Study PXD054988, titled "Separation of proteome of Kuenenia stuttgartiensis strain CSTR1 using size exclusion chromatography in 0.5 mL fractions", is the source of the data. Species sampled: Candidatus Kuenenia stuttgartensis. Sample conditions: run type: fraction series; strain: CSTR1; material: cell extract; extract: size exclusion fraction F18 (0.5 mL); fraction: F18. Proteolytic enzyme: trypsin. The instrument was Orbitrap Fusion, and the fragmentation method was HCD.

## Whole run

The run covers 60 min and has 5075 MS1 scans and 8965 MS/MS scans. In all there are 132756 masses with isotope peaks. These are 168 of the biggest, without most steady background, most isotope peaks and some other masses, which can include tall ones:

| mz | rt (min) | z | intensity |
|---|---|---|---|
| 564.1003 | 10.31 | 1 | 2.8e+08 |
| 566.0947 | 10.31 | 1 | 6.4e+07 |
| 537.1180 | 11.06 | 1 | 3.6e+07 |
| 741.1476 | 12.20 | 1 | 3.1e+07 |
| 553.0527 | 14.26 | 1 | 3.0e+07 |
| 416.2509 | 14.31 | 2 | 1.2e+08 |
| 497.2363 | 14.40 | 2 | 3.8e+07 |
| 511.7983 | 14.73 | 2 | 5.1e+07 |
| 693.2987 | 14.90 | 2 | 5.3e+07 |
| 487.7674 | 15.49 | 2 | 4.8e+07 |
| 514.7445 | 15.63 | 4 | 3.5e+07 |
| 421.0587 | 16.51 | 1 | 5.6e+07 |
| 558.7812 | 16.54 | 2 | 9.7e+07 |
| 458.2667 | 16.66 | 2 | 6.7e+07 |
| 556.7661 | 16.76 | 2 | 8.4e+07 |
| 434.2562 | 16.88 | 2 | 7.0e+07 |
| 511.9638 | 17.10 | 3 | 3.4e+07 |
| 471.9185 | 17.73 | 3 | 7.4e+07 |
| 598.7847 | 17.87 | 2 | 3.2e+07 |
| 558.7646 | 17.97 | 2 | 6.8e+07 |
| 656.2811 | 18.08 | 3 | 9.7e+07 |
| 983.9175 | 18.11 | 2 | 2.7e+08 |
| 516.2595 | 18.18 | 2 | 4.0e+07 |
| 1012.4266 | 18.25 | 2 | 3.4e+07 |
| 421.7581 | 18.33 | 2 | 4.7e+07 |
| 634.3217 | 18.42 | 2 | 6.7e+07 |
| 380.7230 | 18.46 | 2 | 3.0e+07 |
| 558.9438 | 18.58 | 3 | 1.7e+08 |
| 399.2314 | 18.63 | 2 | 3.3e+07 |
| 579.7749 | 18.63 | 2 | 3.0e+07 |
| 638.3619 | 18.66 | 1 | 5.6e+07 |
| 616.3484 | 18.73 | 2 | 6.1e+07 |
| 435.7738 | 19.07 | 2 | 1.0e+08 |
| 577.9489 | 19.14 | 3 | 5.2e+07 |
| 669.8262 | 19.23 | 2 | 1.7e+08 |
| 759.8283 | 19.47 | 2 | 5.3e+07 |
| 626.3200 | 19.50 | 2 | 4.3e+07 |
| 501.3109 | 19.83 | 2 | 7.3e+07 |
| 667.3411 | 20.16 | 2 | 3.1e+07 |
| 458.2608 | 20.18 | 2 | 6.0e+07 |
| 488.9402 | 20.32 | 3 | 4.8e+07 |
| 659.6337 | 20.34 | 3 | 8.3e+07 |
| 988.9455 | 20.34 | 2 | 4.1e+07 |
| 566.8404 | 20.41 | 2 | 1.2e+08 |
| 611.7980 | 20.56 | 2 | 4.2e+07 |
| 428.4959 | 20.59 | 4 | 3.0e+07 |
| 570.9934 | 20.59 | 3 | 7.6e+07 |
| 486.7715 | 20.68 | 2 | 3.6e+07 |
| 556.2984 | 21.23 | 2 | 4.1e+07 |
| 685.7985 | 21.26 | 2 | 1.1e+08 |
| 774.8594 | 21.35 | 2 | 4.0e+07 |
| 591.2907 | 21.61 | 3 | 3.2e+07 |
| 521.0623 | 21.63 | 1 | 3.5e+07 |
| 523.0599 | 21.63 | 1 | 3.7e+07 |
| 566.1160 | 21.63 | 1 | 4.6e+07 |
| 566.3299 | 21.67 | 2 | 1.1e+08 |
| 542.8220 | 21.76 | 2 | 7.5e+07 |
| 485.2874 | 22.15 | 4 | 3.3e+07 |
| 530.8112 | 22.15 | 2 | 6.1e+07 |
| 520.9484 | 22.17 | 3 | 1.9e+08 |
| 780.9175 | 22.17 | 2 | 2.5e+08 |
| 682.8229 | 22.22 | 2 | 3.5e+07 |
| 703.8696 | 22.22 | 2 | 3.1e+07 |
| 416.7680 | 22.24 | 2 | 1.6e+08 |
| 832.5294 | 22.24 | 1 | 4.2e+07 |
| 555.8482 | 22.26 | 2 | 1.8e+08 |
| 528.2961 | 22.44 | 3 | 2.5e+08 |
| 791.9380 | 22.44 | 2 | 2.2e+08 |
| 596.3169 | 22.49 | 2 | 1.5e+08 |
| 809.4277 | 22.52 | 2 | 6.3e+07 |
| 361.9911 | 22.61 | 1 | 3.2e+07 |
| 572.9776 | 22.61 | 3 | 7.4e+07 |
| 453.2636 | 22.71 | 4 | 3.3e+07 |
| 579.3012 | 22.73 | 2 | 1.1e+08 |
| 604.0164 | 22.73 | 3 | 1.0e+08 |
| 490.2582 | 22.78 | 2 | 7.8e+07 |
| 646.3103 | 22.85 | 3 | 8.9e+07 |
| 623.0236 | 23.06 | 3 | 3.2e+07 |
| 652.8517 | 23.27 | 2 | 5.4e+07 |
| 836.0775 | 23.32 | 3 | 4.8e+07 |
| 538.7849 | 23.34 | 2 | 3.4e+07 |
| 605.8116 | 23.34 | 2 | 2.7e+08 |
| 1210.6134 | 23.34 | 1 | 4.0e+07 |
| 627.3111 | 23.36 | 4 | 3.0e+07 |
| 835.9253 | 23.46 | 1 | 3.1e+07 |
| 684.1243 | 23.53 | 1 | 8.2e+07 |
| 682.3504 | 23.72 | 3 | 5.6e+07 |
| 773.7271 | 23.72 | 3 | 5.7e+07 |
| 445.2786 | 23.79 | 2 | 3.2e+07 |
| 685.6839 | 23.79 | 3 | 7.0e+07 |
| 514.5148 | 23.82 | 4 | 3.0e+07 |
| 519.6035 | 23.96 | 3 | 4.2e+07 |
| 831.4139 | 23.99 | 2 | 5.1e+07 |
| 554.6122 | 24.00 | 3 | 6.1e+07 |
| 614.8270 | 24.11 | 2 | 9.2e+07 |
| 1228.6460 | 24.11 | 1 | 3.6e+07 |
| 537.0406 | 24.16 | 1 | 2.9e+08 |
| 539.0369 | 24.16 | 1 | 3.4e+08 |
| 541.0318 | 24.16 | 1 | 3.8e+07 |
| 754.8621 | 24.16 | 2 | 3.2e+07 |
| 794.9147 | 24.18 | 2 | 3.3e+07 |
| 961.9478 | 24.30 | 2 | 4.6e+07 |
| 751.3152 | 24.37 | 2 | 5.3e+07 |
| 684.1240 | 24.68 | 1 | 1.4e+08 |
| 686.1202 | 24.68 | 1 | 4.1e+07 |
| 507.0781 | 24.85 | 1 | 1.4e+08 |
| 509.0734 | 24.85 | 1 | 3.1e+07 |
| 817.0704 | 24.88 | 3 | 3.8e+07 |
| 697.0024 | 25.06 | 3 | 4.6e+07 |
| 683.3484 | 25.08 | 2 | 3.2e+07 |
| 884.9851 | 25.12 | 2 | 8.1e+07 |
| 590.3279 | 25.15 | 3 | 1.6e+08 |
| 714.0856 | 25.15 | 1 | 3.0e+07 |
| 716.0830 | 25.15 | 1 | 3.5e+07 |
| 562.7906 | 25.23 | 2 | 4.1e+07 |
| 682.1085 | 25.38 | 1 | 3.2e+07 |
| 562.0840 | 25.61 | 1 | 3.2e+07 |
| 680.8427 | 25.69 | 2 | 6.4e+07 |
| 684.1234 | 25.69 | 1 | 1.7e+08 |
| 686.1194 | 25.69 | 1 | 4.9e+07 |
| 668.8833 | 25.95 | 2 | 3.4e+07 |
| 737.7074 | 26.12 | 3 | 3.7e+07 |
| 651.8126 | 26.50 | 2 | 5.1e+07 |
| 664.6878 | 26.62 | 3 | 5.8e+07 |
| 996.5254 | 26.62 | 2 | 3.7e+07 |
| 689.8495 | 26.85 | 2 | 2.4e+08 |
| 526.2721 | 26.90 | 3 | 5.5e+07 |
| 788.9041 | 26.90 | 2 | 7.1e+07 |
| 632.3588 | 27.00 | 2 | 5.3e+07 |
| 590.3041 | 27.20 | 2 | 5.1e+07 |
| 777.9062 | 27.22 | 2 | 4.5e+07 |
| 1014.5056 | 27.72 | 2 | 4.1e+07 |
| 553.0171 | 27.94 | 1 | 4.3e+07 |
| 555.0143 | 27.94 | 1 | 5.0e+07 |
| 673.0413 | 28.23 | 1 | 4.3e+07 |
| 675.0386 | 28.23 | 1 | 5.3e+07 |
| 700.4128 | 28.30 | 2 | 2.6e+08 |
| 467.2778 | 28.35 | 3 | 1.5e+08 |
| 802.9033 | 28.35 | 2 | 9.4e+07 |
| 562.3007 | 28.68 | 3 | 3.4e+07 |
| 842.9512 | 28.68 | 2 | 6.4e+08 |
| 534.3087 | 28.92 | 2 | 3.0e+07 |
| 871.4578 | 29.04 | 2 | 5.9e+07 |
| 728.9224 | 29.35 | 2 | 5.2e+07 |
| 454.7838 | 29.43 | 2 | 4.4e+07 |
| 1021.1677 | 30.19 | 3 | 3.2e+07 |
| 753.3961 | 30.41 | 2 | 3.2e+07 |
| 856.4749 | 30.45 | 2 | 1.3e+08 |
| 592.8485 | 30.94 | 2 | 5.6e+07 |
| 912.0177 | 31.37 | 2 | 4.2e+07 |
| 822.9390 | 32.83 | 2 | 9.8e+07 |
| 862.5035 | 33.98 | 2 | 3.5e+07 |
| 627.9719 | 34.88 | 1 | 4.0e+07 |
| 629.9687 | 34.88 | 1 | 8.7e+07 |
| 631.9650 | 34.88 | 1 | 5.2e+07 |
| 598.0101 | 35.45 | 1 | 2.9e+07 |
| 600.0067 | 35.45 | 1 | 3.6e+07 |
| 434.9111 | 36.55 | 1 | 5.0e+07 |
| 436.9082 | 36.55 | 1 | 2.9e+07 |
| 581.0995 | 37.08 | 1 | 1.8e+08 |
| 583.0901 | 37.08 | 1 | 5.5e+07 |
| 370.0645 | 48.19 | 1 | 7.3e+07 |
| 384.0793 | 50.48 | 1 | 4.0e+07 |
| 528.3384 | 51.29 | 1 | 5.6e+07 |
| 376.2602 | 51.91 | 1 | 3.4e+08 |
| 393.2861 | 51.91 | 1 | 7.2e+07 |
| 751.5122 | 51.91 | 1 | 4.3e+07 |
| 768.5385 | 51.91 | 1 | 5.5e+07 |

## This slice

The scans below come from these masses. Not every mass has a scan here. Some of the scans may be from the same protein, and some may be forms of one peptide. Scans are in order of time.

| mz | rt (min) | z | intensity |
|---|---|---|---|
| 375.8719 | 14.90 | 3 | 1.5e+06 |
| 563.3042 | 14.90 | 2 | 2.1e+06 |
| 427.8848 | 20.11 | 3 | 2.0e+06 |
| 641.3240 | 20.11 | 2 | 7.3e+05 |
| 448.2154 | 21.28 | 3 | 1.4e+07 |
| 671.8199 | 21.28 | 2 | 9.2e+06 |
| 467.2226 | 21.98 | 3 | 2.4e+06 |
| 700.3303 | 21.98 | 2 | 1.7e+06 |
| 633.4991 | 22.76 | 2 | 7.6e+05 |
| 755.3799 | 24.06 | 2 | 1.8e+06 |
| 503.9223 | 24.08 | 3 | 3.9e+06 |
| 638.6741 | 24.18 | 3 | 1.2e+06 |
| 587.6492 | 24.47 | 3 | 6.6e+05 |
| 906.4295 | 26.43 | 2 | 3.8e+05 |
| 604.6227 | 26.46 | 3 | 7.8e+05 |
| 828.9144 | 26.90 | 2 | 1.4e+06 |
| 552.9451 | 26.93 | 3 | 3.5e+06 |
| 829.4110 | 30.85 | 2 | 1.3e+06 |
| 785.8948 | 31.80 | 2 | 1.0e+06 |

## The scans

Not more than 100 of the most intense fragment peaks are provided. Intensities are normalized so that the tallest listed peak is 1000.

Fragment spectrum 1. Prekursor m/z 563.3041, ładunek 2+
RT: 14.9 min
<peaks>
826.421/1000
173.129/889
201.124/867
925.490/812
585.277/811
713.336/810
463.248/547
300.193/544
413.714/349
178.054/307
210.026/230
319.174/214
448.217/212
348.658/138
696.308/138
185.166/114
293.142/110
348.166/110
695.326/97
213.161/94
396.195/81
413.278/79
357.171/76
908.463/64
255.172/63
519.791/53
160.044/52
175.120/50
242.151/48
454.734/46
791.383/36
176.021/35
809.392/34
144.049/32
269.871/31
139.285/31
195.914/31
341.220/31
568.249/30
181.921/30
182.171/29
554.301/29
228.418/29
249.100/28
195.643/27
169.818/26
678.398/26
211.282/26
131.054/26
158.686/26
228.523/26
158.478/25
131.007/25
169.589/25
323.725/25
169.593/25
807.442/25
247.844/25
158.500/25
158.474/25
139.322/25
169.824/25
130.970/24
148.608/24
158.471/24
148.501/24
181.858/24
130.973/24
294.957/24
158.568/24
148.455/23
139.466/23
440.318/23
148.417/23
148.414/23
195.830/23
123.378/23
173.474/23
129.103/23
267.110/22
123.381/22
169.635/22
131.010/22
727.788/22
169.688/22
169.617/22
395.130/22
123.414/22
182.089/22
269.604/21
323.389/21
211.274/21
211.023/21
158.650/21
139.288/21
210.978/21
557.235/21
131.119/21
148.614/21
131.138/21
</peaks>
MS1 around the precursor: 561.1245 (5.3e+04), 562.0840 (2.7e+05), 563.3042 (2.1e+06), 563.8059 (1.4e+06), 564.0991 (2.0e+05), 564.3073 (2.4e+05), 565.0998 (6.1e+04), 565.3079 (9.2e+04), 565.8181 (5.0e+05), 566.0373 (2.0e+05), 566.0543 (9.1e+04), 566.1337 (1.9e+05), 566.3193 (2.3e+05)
Proposed peptides: {"SIVLQHEGSR": "confident, 99%"}
Protein: Putative superoxide reductase (KsCSTR_48350, Q1PVQ5, Kuenenia stuttgartiensis)
Fragment annotation: 173.13 is a2 | 175.12 is y1 | 185.17 is internal-IV-CO | 201.12 is b2 | 213.16 is internal-IV | 242.15 is internal-LQ | 249.10 is internal-HE-H2O | 267.11 is internal-HE | 293.14 is y5++ | 300.19 is b3 | 319.17 is y3 | 341.22 is internal-VLQ | 348.17 is y6-H2O++ | 348.66 is y6-NH3++ | 357.17 is y6++ | 413.28 is b4 | 413.71 is y7++ | 448.22 is y4 | 454.73 is y8-NH3++ | 463.25 is y8++ | 519.79 is y9++ | 554.30 is precursor-H2O++ | 568.25 is y5-NH3 | 585.28 is y5 | 678.40 is b6 | 695.33 is y6-H2O | 696.31 is y6-NH3 | 713.34 is y6 | 807.44 is b7 | 809.39 is y7-NH3 | 826.42 is y7 | 908.46 is y8-NH3 | 925.49 is y8

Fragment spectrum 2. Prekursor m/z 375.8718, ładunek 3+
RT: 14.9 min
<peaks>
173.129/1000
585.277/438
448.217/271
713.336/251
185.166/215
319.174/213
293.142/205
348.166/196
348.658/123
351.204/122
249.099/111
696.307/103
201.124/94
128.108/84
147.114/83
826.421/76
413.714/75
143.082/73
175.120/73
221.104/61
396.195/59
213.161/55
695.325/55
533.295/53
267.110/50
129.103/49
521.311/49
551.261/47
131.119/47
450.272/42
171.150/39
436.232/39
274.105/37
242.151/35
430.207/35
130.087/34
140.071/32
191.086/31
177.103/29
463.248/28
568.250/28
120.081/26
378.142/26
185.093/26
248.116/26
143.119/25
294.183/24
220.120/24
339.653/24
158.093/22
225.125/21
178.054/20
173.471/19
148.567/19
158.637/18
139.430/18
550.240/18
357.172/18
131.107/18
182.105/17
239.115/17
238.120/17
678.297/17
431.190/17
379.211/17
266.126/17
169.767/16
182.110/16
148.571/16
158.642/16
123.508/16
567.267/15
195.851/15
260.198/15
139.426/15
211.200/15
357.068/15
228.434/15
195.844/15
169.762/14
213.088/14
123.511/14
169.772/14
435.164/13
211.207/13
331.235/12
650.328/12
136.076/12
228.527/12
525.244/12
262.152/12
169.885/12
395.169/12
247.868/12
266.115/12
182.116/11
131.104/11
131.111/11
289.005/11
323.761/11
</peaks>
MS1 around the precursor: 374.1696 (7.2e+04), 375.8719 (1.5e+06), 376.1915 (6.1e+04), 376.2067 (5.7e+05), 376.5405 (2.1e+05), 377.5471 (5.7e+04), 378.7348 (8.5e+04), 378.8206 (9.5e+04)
Same neutral mass as scan 1, at another charge and at about the same time. The peaks in common include scan 1's y4, y5, y5++, y6, y6++, y7, y7++ and y8++.
Proposed peptides: {"SIVLQHEGSR": "confident, 99%"}
Protein: Putative superoxide reductase (KsCSTR_48350, Q1PVQ5, Kuenenia stuttgartiensis)
Fragment annotation: 158.09 is y1-NH3 | 173.13 is a2 | 175.12 is y1 | 185.17 is internal-IV-CO | 201.12 is b2 | 213.16 is internal-IV | 239.12 is internal-HE-CO | 242.15 is internal-LQ | 249.10 is internal-HE-H2O | 262.15 is y2 | 266.13 is internal-QH | 267.11 is internal-HE | 274.11 is internal-EGS | 293.14 is y5++ | 319.17 is y3 | 348.17 is y6-H2O++ | 348.66 is y6-NH3++ | 357.17 is y6++ | 379.21 is internal-LQH | 395.17 is internal-QHE | 413.71 is y7++ | 430.21 is y4-H2O | 431.19 is y4-NH3 | 448.22 is y4 | 463.25 is y8++ | 567.27 is y5-H2O | 568.25 is y5-NH3 | 585.28 is y5 | 695.33 is y6-H2O | 696.31 is y6-NH3 | 713.34 is y6 | 826.42 is y7

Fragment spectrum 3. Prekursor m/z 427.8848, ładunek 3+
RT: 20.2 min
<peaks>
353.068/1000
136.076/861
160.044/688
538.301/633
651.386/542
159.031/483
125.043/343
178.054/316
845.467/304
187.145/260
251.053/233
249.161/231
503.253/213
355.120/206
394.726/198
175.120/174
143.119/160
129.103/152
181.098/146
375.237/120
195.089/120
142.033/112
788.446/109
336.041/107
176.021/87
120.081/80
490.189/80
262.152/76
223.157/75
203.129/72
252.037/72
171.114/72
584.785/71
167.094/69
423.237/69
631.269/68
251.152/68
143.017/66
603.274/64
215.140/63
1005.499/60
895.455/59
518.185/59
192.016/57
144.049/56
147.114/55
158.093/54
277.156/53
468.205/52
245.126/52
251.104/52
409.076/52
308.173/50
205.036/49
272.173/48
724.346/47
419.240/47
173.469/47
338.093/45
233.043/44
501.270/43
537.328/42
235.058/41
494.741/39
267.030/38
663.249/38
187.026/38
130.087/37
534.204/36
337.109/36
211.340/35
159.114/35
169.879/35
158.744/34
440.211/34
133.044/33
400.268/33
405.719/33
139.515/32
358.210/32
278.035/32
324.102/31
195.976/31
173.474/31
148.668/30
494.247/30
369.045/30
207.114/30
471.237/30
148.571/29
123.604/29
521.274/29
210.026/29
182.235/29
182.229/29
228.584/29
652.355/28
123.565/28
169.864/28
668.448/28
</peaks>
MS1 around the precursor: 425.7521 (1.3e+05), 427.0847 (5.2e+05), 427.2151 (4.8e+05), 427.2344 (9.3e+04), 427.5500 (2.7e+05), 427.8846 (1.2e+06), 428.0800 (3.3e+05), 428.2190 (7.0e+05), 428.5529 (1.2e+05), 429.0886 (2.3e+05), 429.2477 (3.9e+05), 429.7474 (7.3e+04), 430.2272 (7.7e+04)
Proposed peptides: {"LYC[+57.0215]GHIYLSR": "confident, 99%"}
Protein: Putative superoxide reductase (KsCSTR_48350, Q1PVQ5, Kuenenia stuttgartiensis)
Fragment annotation: 133.04 is imm. C(cam) | 136.08 is imm. Y | 158.09 is y1-NH3 | 175.12 is y1 | 245.13 is y2-NH3 | 249.16 is a2 | 262.15 is y2 | 277.16 is b2 | 308.17 is internal-GHI | 355.12 is internal-C[+57.0215]GH | 358.21 is y3-NH3 | 375.24 is y3 | 394.73 is y6++ | 423.24 is y7++ | 468.21 is internal-C[+57.0215]GHI | 471.24 is internal-GHIY | 494.25 is y8-H2O++ | 494.74 is y8-NH3++ | 503.25 is y8++ | 518.19 is internal-YC[+57.0215]GH | 521.27 is y4-NH3 | 538.30 is y4 | 584.79 is y9++ | 603.27 is a5 | 631.27 is b5 | 651.39 is y5 | 788.45 is y6 | 845.47 is y7 | 1005.50 is y8

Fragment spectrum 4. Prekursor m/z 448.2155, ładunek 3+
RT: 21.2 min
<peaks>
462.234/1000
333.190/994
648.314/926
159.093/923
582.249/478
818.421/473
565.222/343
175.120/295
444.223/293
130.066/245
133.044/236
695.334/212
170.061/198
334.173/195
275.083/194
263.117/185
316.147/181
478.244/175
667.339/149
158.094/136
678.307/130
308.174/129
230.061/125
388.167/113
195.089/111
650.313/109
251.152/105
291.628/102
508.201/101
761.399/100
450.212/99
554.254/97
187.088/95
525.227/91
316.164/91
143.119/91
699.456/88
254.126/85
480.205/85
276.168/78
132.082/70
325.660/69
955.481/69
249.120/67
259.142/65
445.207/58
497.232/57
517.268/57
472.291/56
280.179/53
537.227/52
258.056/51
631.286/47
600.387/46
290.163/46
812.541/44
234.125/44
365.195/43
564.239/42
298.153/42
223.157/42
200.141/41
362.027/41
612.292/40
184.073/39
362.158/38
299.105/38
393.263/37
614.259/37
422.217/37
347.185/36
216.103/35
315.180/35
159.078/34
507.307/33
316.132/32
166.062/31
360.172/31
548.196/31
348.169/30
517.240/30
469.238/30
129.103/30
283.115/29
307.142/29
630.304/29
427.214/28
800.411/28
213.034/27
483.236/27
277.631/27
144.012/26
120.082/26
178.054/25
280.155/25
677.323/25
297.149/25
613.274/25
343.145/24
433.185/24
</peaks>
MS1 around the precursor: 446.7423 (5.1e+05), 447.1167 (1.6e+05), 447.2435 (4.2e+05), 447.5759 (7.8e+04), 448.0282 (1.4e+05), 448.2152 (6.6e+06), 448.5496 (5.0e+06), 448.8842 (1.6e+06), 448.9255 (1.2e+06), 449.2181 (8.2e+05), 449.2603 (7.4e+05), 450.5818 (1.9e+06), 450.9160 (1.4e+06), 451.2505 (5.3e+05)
Proposed peptides: {"C[+57.0215]NLHGIWEGTR": "confident, 99%"}
Protein: Putative superoxide reductase (KsCSTR_48350, Q1PVQ5, Kuenenia stuttgartiensis)
Fragment annotation: 133.04 is a1 | 158.09 is y1-NH3 | 159.08 is internal-GT | 159.09 is imm. W | 175.12 is y1 | 195.09 is internal-HG | 223.16 is internal-LH-CO | 251.15 is internal-LH | 258.06 is b2-NH3 | 259.14 is y2-NH3 | 263.12 is b4++ | 275.08 is b2 | 276.17 is y2 | 283.12 is b5-NH3++ | 291.63 is b5++ | 308.17 is internal-LHG | 315.18 is y3-H2O | 316.13 is internal-WE | 316.15 is y5-NH3++ | 316.16 is y3-NH3 | 333.19 is y3 | 348.17 is b6++ | 360.17 is a3 | 365.20 is internal-NLH | 388.17 is b3 | 422.22 is internal-NLHG | 444.22 is y4-H2O | 445.21 is y4-NH3 | 462.23 is y4 | 469.24 is y8-H2O++ | 478.24 is y8++ | 497.23 is a4 | 508.20 is b4-NH3 | 525.23 is b4 | 554.25 is a5 | 564.24 is b5-H2O | 565.22 is b5-NH3 | 582.25 is b5 | 630.30 is y5-H2O | 631.29 is y5-NH3 | 648.31 is y5 | 667.34 is a6 | 677.32 is b6-H2O | 678.31 is b6-NH3 | 695.33 is b6 | 761.40 is y6 | 800.41 is y7-H2O | 818.42 is y7 | 955.48 is y8

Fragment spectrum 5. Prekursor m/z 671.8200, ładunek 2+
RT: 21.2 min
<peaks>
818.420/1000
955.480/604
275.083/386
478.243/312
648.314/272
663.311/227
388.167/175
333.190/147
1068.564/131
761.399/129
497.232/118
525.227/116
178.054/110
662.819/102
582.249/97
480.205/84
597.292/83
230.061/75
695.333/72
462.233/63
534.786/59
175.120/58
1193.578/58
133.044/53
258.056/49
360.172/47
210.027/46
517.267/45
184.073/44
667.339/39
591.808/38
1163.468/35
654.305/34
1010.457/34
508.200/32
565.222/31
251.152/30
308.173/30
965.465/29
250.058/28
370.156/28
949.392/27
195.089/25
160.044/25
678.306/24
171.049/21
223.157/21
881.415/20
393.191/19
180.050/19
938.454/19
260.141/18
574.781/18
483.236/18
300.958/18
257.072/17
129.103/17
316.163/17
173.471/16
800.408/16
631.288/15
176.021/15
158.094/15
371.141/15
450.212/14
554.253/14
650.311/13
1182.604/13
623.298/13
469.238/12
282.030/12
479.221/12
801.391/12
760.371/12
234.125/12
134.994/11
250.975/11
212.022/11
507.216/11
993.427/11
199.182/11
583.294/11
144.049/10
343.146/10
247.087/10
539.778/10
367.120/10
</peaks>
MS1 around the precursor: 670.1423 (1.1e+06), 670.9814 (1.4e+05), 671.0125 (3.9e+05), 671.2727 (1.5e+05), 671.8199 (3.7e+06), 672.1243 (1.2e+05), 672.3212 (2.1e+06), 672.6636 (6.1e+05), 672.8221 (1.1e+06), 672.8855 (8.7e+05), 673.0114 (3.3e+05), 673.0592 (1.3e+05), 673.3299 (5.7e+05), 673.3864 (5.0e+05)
Same neutral mass as scan 4, in a different charge state and at about the same time. Recurring here: that scan's y1, y3, y4, y5, y6, y7, y8 and y8++.
Proposed peptides: {"C[+57.0215]NLHGIWEGTR": "confident, 99%"}
Protein: Putative superoxide reductase (KsCSTR_48350, Q1PVQ5, Kuenenia stuttgartiensis)
Fragment annotation: 133.04 is a1 | 158.09 is y1-NH3 | 175.12 is y1 | 195.09 is internal-HG | 223.16 is internal-LH-CO | 247.09 is a2 | 251.15 is internal-LH | 257.07 is b2-H2O | 258.06 is b2-NH3 | 275.08 is b2 | 308.17 is internal-LHG | 316.16 is y3-NH3 | 333.19 is y3 | 360.17 is a3 | 370.16 is b3-H2O | 371.14 is b3-NH3 | 388.17 is b3 | 462.23 is y4 | 469.24 is y8-H2O++ | 478.24 is y8++ | 497.23 is a4 | 507.22 is b4-H2O | 508.20 is b4-NH3 | 525.23 is b4 | 534.79 is y9++ | 554.25 is a5 | 565.22 is b5-NH3 | 582.25 is b5 | 583.29 is y10-NH3++ | 591.81 is y10++ | 631.29 is y5-NH3 | 648.31 is y5 | 662.82 is precursor-H2O++ | 663.31 is precursor-NH3++ | 667.34 is a6 | 678.31 is b6-NH3 | 695.33 is b6 | 761.40 is y6 | 800.41 is y7-H2O | 801.39 is y7-NH3 | 818.42 is y7 | 881.42 is b7 | 938.45 is y8-NH3 | 955.48 is y8 | 993.43 is b8-NH3 | 1010.46 is b8 | 1068.56 is y9 | 1182.60 is y10

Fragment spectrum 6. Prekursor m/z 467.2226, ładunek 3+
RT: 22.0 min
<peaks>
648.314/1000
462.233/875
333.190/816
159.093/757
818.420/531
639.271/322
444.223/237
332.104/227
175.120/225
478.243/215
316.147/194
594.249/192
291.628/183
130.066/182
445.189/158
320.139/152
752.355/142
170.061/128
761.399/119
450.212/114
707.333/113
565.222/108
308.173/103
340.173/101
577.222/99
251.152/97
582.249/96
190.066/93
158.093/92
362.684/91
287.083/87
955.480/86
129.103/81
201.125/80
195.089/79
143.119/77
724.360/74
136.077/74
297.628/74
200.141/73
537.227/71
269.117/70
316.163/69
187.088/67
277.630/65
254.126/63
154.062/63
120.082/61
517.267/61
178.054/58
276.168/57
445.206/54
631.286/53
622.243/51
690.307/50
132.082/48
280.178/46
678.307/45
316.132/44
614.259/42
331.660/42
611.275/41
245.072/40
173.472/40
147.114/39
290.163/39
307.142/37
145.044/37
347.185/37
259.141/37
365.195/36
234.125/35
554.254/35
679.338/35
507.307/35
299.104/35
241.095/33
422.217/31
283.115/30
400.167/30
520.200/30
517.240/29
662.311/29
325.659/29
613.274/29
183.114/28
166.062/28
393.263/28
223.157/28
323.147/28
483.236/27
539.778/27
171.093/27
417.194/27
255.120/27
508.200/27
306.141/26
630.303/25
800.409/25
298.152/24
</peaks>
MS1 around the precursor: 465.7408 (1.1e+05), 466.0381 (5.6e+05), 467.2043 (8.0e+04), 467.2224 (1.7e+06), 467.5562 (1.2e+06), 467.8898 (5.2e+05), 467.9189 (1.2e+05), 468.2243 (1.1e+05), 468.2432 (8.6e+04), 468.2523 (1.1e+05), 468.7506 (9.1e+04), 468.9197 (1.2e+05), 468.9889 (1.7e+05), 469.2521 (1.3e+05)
Compared with scan 5, this peptide measures about 57.02 Da heavier. The peaks in common include that scan's y1, y3, y4, y5, y6, y7, y8 and y8++. Moved by the same mass: that scan's b2 to 332.10, b3 to 445.19, b4 to 582.25, b5 to 639.27, b6 to 752.36.
Proposed peptides: {"[+57.0215]-C[+57.0215]NLHGIWEGTR": "likely, 75%"}
Protein: Putative superoxide reductase (KsCSTR_48350, Q1PVQ5, Kuenenia stuttgartiensis), if the peptide is right
Fragment annotation: 158.09 is y1-NH3 | 159.09 is imm. W | 175.12 is y1 | 190.07 is a1 | 195.09 is internal-HG | 223.16 is internal-LH-CO | 251.15 is internal-LH | 259.14 is y2-NH3 | 276.17 is y2 | 283.12 is b4-NH3++ | 291.63 is b4++ | 308.17 is internal-LHG | 316.13 is internal-WE | 316.15 is y5-NH3++ | 316.16 is y3-NH3 | 320.14 is b5++ | 332.10 is b2 | 333.19 is y3 | 365.20 is internal-NLH | 417.19 is a3 | 422.22 is internal-NLHG | 444.22 is y4-H2O | 445.19 is b3 | 445.21 is y4-NH3 | 462.23 is y4 | 478.24 is y8++ | 554.25 is a4 | 565.22 is b4-NH3 | 582.25 is b4 | 611.28 is a5 | 613.27 is b10++ | 622.24 is b5-NH3 | 630.30 is y5-H2O | 631.29 is y5-NH3 | 639.27 is b5 | 648.31 is y5 | 724.36 is a6 | 752.36 is b6 | 761.40 is y6 | 800.41 is y7-H2O | 818.42 is y7 | 955.48 is y8

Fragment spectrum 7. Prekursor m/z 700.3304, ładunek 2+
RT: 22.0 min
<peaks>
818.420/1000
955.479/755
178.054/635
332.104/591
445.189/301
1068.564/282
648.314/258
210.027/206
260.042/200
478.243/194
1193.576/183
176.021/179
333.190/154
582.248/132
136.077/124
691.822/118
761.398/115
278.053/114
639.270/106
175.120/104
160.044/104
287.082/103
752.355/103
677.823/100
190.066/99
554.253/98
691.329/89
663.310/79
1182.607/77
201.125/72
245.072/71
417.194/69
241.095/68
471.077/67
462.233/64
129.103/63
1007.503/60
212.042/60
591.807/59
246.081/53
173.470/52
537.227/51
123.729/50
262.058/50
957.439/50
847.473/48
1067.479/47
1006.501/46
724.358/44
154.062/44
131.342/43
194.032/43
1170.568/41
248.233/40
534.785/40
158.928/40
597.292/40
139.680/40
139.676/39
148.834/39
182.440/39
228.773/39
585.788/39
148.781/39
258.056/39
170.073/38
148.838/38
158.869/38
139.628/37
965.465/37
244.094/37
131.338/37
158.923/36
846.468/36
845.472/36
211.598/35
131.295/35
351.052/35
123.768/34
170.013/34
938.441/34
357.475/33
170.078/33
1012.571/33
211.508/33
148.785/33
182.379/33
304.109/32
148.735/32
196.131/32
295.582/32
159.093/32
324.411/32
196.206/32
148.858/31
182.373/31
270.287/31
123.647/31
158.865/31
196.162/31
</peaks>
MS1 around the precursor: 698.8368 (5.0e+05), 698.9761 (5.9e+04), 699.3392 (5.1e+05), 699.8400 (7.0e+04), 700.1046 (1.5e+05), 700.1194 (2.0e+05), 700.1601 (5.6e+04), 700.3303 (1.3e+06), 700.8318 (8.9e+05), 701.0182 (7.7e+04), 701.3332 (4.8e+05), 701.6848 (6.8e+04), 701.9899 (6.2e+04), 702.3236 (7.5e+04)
Relative to scan 5, the neutral mass is about 57.02 Da heavier. Shared peaks include scan 5's y6, y7, y8, y8++, y9, y9++, y10 and y10++. Shifted by that mass: that scan's b2 to 332.10, b3 to 445.19, b4 to 582.25, b5 to 639.27, b6 to 752.36.
Proposed peptides: {"[+57.0215]-C[+57.0215]NLHGIWEGTR": "probable, 90%"}
Protein: Putative superoxide reductase (KsCSTR_48350, Q1PVQ5, Kuenenia stuttgartiensis)
Fragment annotation: 159.09 is imm. W | 175.12 is y1 | 190.07 is a1 | 304.11 is a2 | 332.10 is b2 | 333.19 is y3 | 417.19 is a3 | 445.19 is b3 | 462.23 is y4 | 478.24 is y8++ | 534.79 is y9++ | 554.25 is a4 | 582.25 is b4 | 591.81 is y10++ | 639.27 is b5 | 648.31 is y5 | 691.33 is precursor-H2O++ | 691.82 is precursor-NH3++ | 724.36 is a6 | 752.36 is b6 | 761.40 is y6 | 818.42 is y7 | 938.44 is b7 | 955.48 is y8 | 1067.48 is b8 | 1068.56 is y9 | 1182.61 is y10

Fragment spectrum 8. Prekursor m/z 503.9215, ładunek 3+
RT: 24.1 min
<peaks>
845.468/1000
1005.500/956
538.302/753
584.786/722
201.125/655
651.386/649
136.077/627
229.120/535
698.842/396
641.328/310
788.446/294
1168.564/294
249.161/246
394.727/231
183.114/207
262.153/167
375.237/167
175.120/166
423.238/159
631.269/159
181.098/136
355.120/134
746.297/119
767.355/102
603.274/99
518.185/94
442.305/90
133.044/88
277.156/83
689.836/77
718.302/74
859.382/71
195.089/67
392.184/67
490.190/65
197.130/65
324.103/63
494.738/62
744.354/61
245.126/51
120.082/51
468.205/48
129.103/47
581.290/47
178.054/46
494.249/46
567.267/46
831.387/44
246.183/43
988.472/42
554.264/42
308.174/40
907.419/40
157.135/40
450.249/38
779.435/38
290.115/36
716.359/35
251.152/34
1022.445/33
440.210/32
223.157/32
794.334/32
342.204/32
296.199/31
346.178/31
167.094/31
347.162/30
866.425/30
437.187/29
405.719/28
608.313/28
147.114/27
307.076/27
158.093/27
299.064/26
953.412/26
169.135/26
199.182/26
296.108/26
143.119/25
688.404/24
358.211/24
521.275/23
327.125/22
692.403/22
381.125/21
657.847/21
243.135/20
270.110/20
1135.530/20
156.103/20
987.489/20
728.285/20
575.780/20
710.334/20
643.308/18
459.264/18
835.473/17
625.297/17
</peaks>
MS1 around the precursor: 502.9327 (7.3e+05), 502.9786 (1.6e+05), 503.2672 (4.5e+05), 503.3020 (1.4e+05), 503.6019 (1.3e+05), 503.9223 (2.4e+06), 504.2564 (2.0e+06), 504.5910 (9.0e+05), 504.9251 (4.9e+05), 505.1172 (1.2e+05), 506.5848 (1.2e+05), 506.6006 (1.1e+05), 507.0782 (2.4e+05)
Relative to scan 3, this peptide measures about 228.11 Da heavier. Shared peaks include that scan's y4, y5, y6, y6++, y7, y7++, y8 and y9++. Shifted by that mass: scan 3's b5 to 859.38 (b7 here).
Proposed peptides: {"IDLYC[+57.0215]GHIYLSR": "confident, 99%"}
Protein: Putative superoxide reductase (KsCSTR_48350, Q1PVQ5, Kuenenia stuttgartiensis)
Fragment annotation: 133.04 is imm. C(cam) | 136.08 is imm. Y | 158.09 is y1-NH3 | 167.09 is internal-GH-CO | 175.12 is y1 | 195.09 is internal-GH | 201.13 is a2 | 223.16 is internal-HI-CO | 229.12 is b2 | 245.13 is y2-NH3 | 249.16 is internal-LY-CO | 251.15 is internal-HI | 262.15 is y2 | 277.16 is internal-LY | 296.11 is internal-YC[+57.0215]-CO | 308.17 is internal-GHI | 324.10 is internal-YC[+57.0215] | 342.20 is b3 | 355.12 is internal-C[+57.0215]GH | 358.21 is y3-NH3 | 375.24 is y3 | 381.13 is internal-YC[+57.0215]G | 392.18 is internal-DLY | 394.73 is y6++ | 423.24 is y7++ | 437.19 is internal-LYC[+57.0215] | 468.21 is internal-C[+57.0215]GHI | 494.25 is y8-H2O++ | 494.74 is y8-NH3++ | 518.19 is internal-YC[+57.0215]GH | 521.28 is y4-NH3 | 538.30 is y4 | 575.78 is y9-H2O++ | 584.79 is y9++ | 641.33 is y10++ | 651.39 is y5 | 689.84 is y11-H2O++ | 698.84 is y11++ | 788.45 is y6 | 831.39 is a7 | 845.47 is y7 | 859.38 is b7 | 987.49 is y8-H2O | 988.47 is y8-NH3 | 1005.50 is y8 | 1135.53 is b9 | 1168.56 is y9

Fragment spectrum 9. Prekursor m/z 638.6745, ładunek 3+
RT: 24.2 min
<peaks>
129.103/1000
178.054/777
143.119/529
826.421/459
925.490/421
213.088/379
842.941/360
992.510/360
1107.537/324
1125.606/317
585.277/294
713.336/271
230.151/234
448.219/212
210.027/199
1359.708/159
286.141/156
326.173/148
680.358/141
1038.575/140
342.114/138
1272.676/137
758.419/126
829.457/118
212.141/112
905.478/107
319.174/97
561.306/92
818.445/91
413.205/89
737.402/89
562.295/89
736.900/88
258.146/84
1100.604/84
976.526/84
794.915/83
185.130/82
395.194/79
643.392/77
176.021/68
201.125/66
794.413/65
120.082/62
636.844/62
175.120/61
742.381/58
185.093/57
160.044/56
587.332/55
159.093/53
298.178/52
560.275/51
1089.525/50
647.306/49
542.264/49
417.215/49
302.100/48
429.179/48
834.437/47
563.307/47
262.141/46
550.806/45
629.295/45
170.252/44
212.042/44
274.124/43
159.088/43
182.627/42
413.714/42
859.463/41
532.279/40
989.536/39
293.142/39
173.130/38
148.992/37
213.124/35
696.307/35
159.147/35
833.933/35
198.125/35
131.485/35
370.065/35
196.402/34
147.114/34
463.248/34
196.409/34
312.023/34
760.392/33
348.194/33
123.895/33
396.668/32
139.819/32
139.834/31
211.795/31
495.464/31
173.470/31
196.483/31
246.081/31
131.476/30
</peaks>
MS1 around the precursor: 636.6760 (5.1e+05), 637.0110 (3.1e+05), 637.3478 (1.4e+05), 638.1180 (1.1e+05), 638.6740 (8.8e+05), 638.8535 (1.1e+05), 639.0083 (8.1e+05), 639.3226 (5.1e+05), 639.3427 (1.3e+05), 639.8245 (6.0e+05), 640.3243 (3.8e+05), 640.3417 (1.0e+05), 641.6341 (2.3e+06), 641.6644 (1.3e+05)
Relative to scan 1, the neutral mass is about 788.41 Da heavier. Shared peaks include scan 1's y4, y5, y5++, y6, y7, y7++, y8 and y8++. Shifted by that mass: scan 1's b2 to 989.54 (b9 here).
Proposed peptides: {"TKPDISFSIVLQHEGSR": "confident, 99%"}
Protein: Putative superoxide reductase (KsCSTR_48350, Q1PVQ5, Kuenenia stuttgartiensis)
Fragment annotation: 120.08 is imm. F | 175.12 is y1 | 212.14 is b2-H2O | 213.12 is b2-NH3 | 230.15 is b2 | 293.14 is y5++ | 319.17 is y3 | 326.17 is internal-PDI | 348.19 is internal-ISF | 413.21 is internal-PDIS | 413.71 is y7++ | 448.22 is y4 | 463.25 is y8++ | 560.28 is internal-PDISF | 562.30 is y15+++ | 563.31 is y10++ | 585.28 is y5 | 636.84 is y11++ | 647.31 is internal-PDISFS | 680.36 is y12++ | 696.31 is y6-NH3 | 713.34 is y6 | 736.90 is y13++ | 737.40 is y13++ isotope | 794.41 is y14++ | 794.92 is y14++ isotope | 826.42 is y7 | 833.93 is y15-H2O++ | 834.44 is y15-H2O++ isotope | 842.94 is y15++ | 925.49 is y8 | 989.54 is b9 | 1038.58 is y9 | 1125.61 is y10 | 1272.68 is y11 | 1359.71 is y12

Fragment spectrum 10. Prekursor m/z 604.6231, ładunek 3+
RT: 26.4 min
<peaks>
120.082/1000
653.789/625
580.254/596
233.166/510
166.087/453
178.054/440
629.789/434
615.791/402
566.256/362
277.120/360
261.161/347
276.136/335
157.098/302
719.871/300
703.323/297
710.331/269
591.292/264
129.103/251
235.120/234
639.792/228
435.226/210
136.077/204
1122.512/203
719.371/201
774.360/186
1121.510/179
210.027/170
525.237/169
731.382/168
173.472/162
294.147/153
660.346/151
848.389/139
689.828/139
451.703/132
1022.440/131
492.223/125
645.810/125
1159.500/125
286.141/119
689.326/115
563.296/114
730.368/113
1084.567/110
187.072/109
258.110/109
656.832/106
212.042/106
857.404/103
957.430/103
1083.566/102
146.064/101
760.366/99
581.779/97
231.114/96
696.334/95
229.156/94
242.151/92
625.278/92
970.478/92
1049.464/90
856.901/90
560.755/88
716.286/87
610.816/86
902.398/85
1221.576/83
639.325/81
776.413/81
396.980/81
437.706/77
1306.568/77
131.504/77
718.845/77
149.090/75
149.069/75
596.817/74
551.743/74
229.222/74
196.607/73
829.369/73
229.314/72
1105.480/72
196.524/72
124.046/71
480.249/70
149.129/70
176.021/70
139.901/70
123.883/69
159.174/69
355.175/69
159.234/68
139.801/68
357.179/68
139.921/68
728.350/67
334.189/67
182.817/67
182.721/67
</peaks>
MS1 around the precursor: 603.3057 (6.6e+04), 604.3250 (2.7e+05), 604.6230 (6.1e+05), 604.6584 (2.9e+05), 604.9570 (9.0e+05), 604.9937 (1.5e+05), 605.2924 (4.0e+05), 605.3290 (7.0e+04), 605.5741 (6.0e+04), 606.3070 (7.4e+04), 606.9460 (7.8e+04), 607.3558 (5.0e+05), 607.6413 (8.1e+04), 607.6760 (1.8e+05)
Proposed peptides: {"VGEAPHVMENGHFIQF": "confident, 99%"}
Protein: Putative superoxide reductase (KsCSTR_48350, Q1PVQ5, Kuenenia stuttgartiensis)
Fragment annotation: 120.08 is imm. F | 129.10 is a2 | 157.10 is b2 | 166.09 is y1 | 258.11 is internal-GEA | 276.14 is y2-H2O | 277.12 is y2-NH3 | 286.14 is b3 | 294.15 is y2 | 334.19 is internal-PHV | 357.18 is b4 | 563.30 is a6 | 591.29 is b6 | 629.79 is b12++ | 703.32 is b13++ | 728.35 is y12++ | 848.39 is y15-NH3++ | 856.90 is y15++ | 857.40 is y15++ isotope | 1105.48 is y9-NH3 | 1121.51 is b11 | 1122.51 is y9 | 1221.58 is y10

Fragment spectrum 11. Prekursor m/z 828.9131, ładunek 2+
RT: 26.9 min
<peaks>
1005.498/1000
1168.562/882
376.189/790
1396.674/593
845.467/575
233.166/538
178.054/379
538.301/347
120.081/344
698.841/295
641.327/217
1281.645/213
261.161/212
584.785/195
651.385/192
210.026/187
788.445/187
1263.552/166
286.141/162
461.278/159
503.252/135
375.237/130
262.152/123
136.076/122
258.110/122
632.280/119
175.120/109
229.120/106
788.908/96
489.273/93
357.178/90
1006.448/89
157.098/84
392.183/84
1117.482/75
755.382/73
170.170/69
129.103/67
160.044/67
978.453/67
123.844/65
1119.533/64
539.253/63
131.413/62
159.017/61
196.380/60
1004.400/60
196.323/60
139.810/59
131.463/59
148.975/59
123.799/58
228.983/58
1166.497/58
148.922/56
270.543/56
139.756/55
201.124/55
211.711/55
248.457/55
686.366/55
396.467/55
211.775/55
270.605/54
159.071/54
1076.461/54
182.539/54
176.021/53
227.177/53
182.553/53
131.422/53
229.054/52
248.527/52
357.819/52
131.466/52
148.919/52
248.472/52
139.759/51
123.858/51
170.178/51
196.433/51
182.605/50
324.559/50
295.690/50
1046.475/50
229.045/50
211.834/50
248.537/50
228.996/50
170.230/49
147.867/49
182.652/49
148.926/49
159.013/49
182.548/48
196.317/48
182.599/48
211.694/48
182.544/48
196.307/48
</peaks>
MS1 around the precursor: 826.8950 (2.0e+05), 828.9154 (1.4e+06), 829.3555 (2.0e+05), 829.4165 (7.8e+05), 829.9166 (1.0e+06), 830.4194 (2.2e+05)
Compared with scan 8, this peptide measures about 147.07 Da heavier. Recurring here: scan 8's y5, y6, y7, y8, y9, y9++, y10++ and y11++. Moved by the same mass: scan 8's b2 to 376.19 (b3 here), b3 to 489.27 (b4 here), b7 to 1006.45 (b8 here).
Proposed peptides: {"FIDLYC[+57.0215]GHIYLSR": "confident, 99%"}
Protein: Putative superoxide reductase (KsCSTR_48350, Q1PVQ5, Kuenenia stuttgartiensis)
Fragment annotation: 120.08 is imm. F | 136.08 is imm. Y | 175.12 is y1 | 201.12 is internal-LS | 229.12 is internal-ID | 233.17 is a2 | 261.16 is b2 | 262.15 is y2 | 375.24 is y3 | 376.19 is b3 | 392.18 is internal-DLY | 461.28 is a4 | 489.27 is b4 | 503.25 is y8++ | 538.30 is y4 | 584.79 is y9++ | 641.33 is y10++ | 651.39 is y5 | 698.84 is y11++ | 755.38 is y12++ | 788.45 is y6 | 845.47 is y7 | 978.45 is a8 | 1005.50 is y8 | 1006.45 is b8 | 1119.53 is b9 | 1168.56 is y9 | 1281.65 is y10 | 1396.67 is y11

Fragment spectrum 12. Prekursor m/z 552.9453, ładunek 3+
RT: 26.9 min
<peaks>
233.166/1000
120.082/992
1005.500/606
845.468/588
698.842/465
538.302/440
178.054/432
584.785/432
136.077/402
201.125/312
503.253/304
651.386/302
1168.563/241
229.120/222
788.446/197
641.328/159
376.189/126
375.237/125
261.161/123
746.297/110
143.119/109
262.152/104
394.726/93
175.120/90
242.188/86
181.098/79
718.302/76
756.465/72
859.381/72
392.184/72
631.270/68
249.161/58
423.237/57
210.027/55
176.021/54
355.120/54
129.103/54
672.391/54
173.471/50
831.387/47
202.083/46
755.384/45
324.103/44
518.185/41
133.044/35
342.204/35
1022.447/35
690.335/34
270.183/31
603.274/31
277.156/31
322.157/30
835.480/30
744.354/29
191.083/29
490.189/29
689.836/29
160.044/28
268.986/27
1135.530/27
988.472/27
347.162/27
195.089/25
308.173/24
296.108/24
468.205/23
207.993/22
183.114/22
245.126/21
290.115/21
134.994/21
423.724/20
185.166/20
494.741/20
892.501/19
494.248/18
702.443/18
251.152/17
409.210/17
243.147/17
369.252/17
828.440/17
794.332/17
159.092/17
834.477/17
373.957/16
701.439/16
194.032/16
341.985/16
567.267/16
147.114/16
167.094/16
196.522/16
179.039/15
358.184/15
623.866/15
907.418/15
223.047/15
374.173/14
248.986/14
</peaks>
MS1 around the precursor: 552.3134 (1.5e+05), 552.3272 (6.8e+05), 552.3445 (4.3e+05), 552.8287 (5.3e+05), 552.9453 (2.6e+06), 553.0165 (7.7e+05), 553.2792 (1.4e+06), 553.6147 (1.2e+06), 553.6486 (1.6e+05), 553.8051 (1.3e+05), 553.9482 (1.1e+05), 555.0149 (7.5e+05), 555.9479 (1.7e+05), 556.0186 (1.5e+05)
The same neutral mass as scan 11, in a different charge state and at about the same time. The peaks in common include scan 11's y7, y8, y8++, y9, y9++, y10++, y11++ and y12++.
Proposed peptides: {"FIDLYC[+57.0215]GHIYLSR": "confident, 99%"}
Protein: Putative superoxide reductase (KsCSTR_48350, Q1PVQ5, Kuenenia stuttgartiensis)
Fragment annotation: 120.08 is imm. F | 133.04 is imm. C(cam) | 136.08 is imm. Y | 167.09 is internal-GH-CO | 175.12 is y1 | 183.11 is internal-LS-H2O | 195.09 is internal-GH | 201.13 is internal-LS | 229.12 is internal-ID | 233.17 is a2 | 245.13 is y2-NH3 | 249.16 is internal-LY-CO | 251.15 is internal-HI | 261.16 is b2 | 262.15 is y2 | 277.16 is internal-LY | 296.11 is internal-YC[+57.0215]-CO | 308.17 is internal-GHI | 324.10 is internal-YC[+57.0215] | 342.20 is internal-IDL | 355.12 is internal-C[+57.0215]GH | 375.24 is y3 | 376.19 is b3 | 392.18 is internal-DLY | 394.73 is y6++ | 423.24 is y7++ | 468.21 is internal-C[+57.0215]GHI | 494.25 is y8-H2O++ | 494.74 is y8-NH3++ | 503.25 is y8++ | 518.19 is internal-YC[+57.0215]GH | 538.30 is y4 | 584.79 is y9++ | 641.33 is y10++ | 651.39 is y5 | 689.84 is y11-H2O++ | 690.34 is y11-H2O++ isotope | 698.84 is y11++ | 755.38 is y12++ | 788.45 is y6 | 828.44 is y7-NH3 | 845.47 is y7 | 988.47 is y8-NH3 | 1005.50 is y8 | 1168.56 is y9

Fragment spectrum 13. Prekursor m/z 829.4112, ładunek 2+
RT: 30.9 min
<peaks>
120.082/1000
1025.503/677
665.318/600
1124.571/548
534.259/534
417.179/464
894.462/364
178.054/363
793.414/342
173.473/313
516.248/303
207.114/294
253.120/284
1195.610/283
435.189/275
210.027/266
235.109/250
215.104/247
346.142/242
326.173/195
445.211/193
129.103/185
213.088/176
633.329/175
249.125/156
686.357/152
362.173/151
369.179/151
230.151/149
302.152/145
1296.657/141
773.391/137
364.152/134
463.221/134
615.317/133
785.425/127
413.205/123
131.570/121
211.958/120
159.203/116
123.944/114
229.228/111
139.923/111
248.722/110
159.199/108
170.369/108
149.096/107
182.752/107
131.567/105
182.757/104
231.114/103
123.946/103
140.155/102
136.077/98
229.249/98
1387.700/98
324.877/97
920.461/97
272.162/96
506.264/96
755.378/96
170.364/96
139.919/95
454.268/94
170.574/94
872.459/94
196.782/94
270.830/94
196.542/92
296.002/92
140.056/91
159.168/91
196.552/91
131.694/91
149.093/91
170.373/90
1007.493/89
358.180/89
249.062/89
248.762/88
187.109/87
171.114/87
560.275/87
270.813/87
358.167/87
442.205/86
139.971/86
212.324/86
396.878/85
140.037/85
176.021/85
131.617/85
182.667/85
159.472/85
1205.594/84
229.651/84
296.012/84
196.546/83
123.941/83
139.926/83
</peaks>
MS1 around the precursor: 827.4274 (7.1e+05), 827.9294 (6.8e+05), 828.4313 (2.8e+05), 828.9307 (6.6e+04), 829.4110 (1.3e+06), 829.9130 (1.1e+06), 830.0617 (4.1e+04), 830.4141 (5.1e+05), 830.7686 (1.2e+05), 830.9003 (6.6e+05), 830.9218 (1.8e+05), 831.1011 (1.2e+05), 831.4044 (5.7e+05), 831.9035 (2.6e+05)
Proposed peptides: {"VDFTAVMTKPDISFS": "confident, 99%"}
Protein: Putative superoxide reductase (KsCSTR_48350, Q1PVQ5, Kuenenia stuttgartiensis)
Fragment annotation: 120.08 is imm. F | 171.11 is internal-AV | 187.11 is a2 | 213.09 is internal-PD | 215.10 is b2 | 230.15 is internal-TK | 231.11 is internal-FT-H2O | 235.11 is y2-H2O | 249.13 is internal-FT | 253.12 is y2 | 272.16 is internal-TAV | 326.17 is internal-PDI | 346.14 is internal-DFT-H2O | 362.17 is b3 | 364.15 is internal-DFT | 413.21 is internal-PDIS | 435.19 is internal-DFTA | 445.21 is b4-H2O | 454.27 is internal-KPDI | 463.22 is b4 | 506.26 is a5 | 516.25 is b5-H2O | 534.26 is b5 | 560.28 is internal-PDISF | 615.32 is b6-H2O | 633.33 is b6 | 665.32 is y6 | 793.41 is y7 | 894.46 is y8 | 1007.49 is y9-H2O | 1025.50 is y9 | 1124.57 is y10 | 1195.61 is y11 | 1205.59 is b11 | 1296.66 is y12 | 1387.70 is b13-H2O

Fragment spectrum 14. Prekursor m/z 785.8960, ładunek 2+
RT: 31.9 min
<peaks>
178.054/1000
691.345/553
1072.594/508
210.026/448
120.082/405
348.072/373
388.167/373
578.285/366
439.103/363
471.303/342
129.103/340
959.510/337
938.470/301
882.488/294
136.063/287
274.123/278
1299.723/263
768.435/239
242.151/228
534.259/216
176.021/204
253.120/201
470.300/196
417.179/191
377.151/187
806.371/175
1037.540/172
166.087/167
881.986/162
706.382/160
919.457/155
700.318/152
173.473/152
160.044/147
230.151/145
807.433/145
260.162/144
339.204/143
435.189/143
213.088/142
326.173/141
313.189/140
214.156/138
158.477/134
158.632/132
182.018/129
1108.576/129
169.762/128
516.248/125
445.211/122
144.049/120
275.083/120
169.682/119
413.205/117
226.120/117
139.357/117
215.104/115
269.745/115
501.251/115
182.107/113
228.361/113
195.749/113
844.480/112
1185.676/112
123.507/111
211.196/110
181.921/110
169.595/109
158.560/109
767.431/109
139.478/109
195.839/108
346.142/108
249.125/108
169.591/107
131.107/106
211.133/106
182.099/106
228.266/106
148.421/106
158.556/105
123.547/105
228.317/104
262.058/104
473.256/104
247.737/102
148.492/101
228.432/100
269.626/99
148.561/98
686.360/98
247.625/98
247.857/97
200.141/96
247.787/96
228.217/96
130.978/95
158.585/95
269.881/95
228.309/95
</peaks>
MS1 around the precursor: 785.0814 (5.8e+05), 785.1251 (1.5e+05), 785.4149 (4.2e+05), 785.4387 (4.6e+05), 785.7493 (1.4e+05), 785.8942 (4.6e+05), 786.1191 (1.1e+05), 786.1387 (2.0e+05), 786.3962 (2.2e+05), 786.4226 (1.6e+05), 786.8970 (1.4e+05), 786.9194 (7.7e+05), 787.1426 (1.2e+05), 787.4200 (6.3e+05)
Relative to scan 13, this peptide measures about 87.03 Da lighter. Shared peaks include scan 13's b2 and b5. Shifted by that mass: that scan's y2 to 166.09 (y1 here), y6 to 578.29 (y5 here), y7 to 706.38 (y6 here), y8 to 807.43 (y7 here), y9 to 938.47 (y8 here).
Proposed peptides: {"VDFTAVMTKPDISF": "confident, 99%"}
Protein: Putative superoxide reductase (KsCSTR_48350, Q1PVQ5, Kuenenia stuttgartiensis)
Fragment annotation: 120.08 is imm. F | 166.09 is y1 | 215.10 is b2 | 253.12 is y2 | 445.21 is b4-H2O | 516.25 is b5-H2O | 534.26 is b5 | 578.29 is y5 | 706.38 is y6 | 807.43 is y7 | 938.47 is y8 | 1037.54 is y9 | 1108.58 is y10

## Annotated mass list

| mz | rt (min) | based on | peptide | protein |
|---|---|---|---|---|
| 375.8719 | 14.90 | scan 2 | SIVLQHEGSR | Putative superoxide reductase (Q1PVQ5) |
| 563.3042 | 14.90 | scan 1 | SIVLQHEGSR | Putative superoxide reductase (Q1PVQ5) |
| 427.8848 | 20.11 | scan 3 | LYC[+57.0215]GHIYLSR | Putative superoxide reductase (Q1PVQ5) |
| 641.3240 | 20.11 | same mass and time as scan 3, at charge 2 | LYC[+57.0215]GHIYLSR | Putative superoxide reductase (Q1PVQ5) |
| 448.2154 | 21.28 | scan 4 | C[+57.0215]NLHGIWEGTR | Putative superoxide reductase (Q1PVQ5) |
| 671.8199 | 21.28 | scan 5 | C[+57.0215]NLHGIWEGTR | Putative superoxide reductase (Q1PVQ5) |
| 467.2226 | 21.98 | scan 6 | [+57.0215]-C[+57.0215]NLHGIWEGTR (uncertain) | Putative superoxide reductase (Q1PVQ5), if the peptide is right |
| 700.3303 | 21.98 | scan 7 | [+57.0215]-C[+57.0215]NLHGIWEGTR | Putative superoxide reductase (Q1PVQ5) |
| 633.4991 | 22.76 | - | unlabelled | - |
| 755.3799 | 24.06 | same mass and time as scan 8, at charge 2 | IDLYC[+57.0215]GHIYLSR | Putative superoxide reductase (Q1PVQ5) |
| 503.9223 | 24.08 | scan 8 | IDLYC[+57.0215]GHIYLSR | Putative superoxide reductase (Q1PVQ5) |
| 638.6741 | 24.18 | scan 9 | TKPDISFSIVLQHEGSR | Putative superoxide reductase (Q1PVQ5) |
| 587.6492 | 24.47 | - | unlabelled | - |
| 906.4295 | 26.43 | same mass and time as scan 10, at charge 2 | VGEAPHVMENGHFIQF | Putative superoxide reductase (Q1PVQ5) |
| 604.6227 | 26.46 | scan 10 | VGEAPHVMENGHFIQF | Putative superoxide reductase (Q1PVQ5) |
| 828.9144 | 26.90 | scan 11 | FIDLYC[+57.0215]GHIYLSR | Putative superoxide reductase (Q1PVQ5) |
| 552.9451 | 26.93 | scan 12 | FIDLYC[+57.0215]GHIYLSR | Putative superoxide reductase (Q1PVQ5) |
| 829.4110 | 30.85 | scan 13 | VDFTAVMTKPDISFS | Putative superoxide reductase (Q1PVQ5) |
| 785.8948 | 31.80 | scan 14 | VDFTAVMTKPDISF | Putative superoxide reductase (Q1PVQ5) |

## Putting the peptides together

- Scans 1, 2, 3, 4, 5, 7, 8, 9, 10, 11, 12, 13 and 14: 9 peptides of Putative superoxide reductase (KsCSTR_48350, Q1PVQ5, Kuenenia stuttgartiensis). These scans cover residues 46-97 and 105-115 of its 121 residues. Scan 6 may belong here too.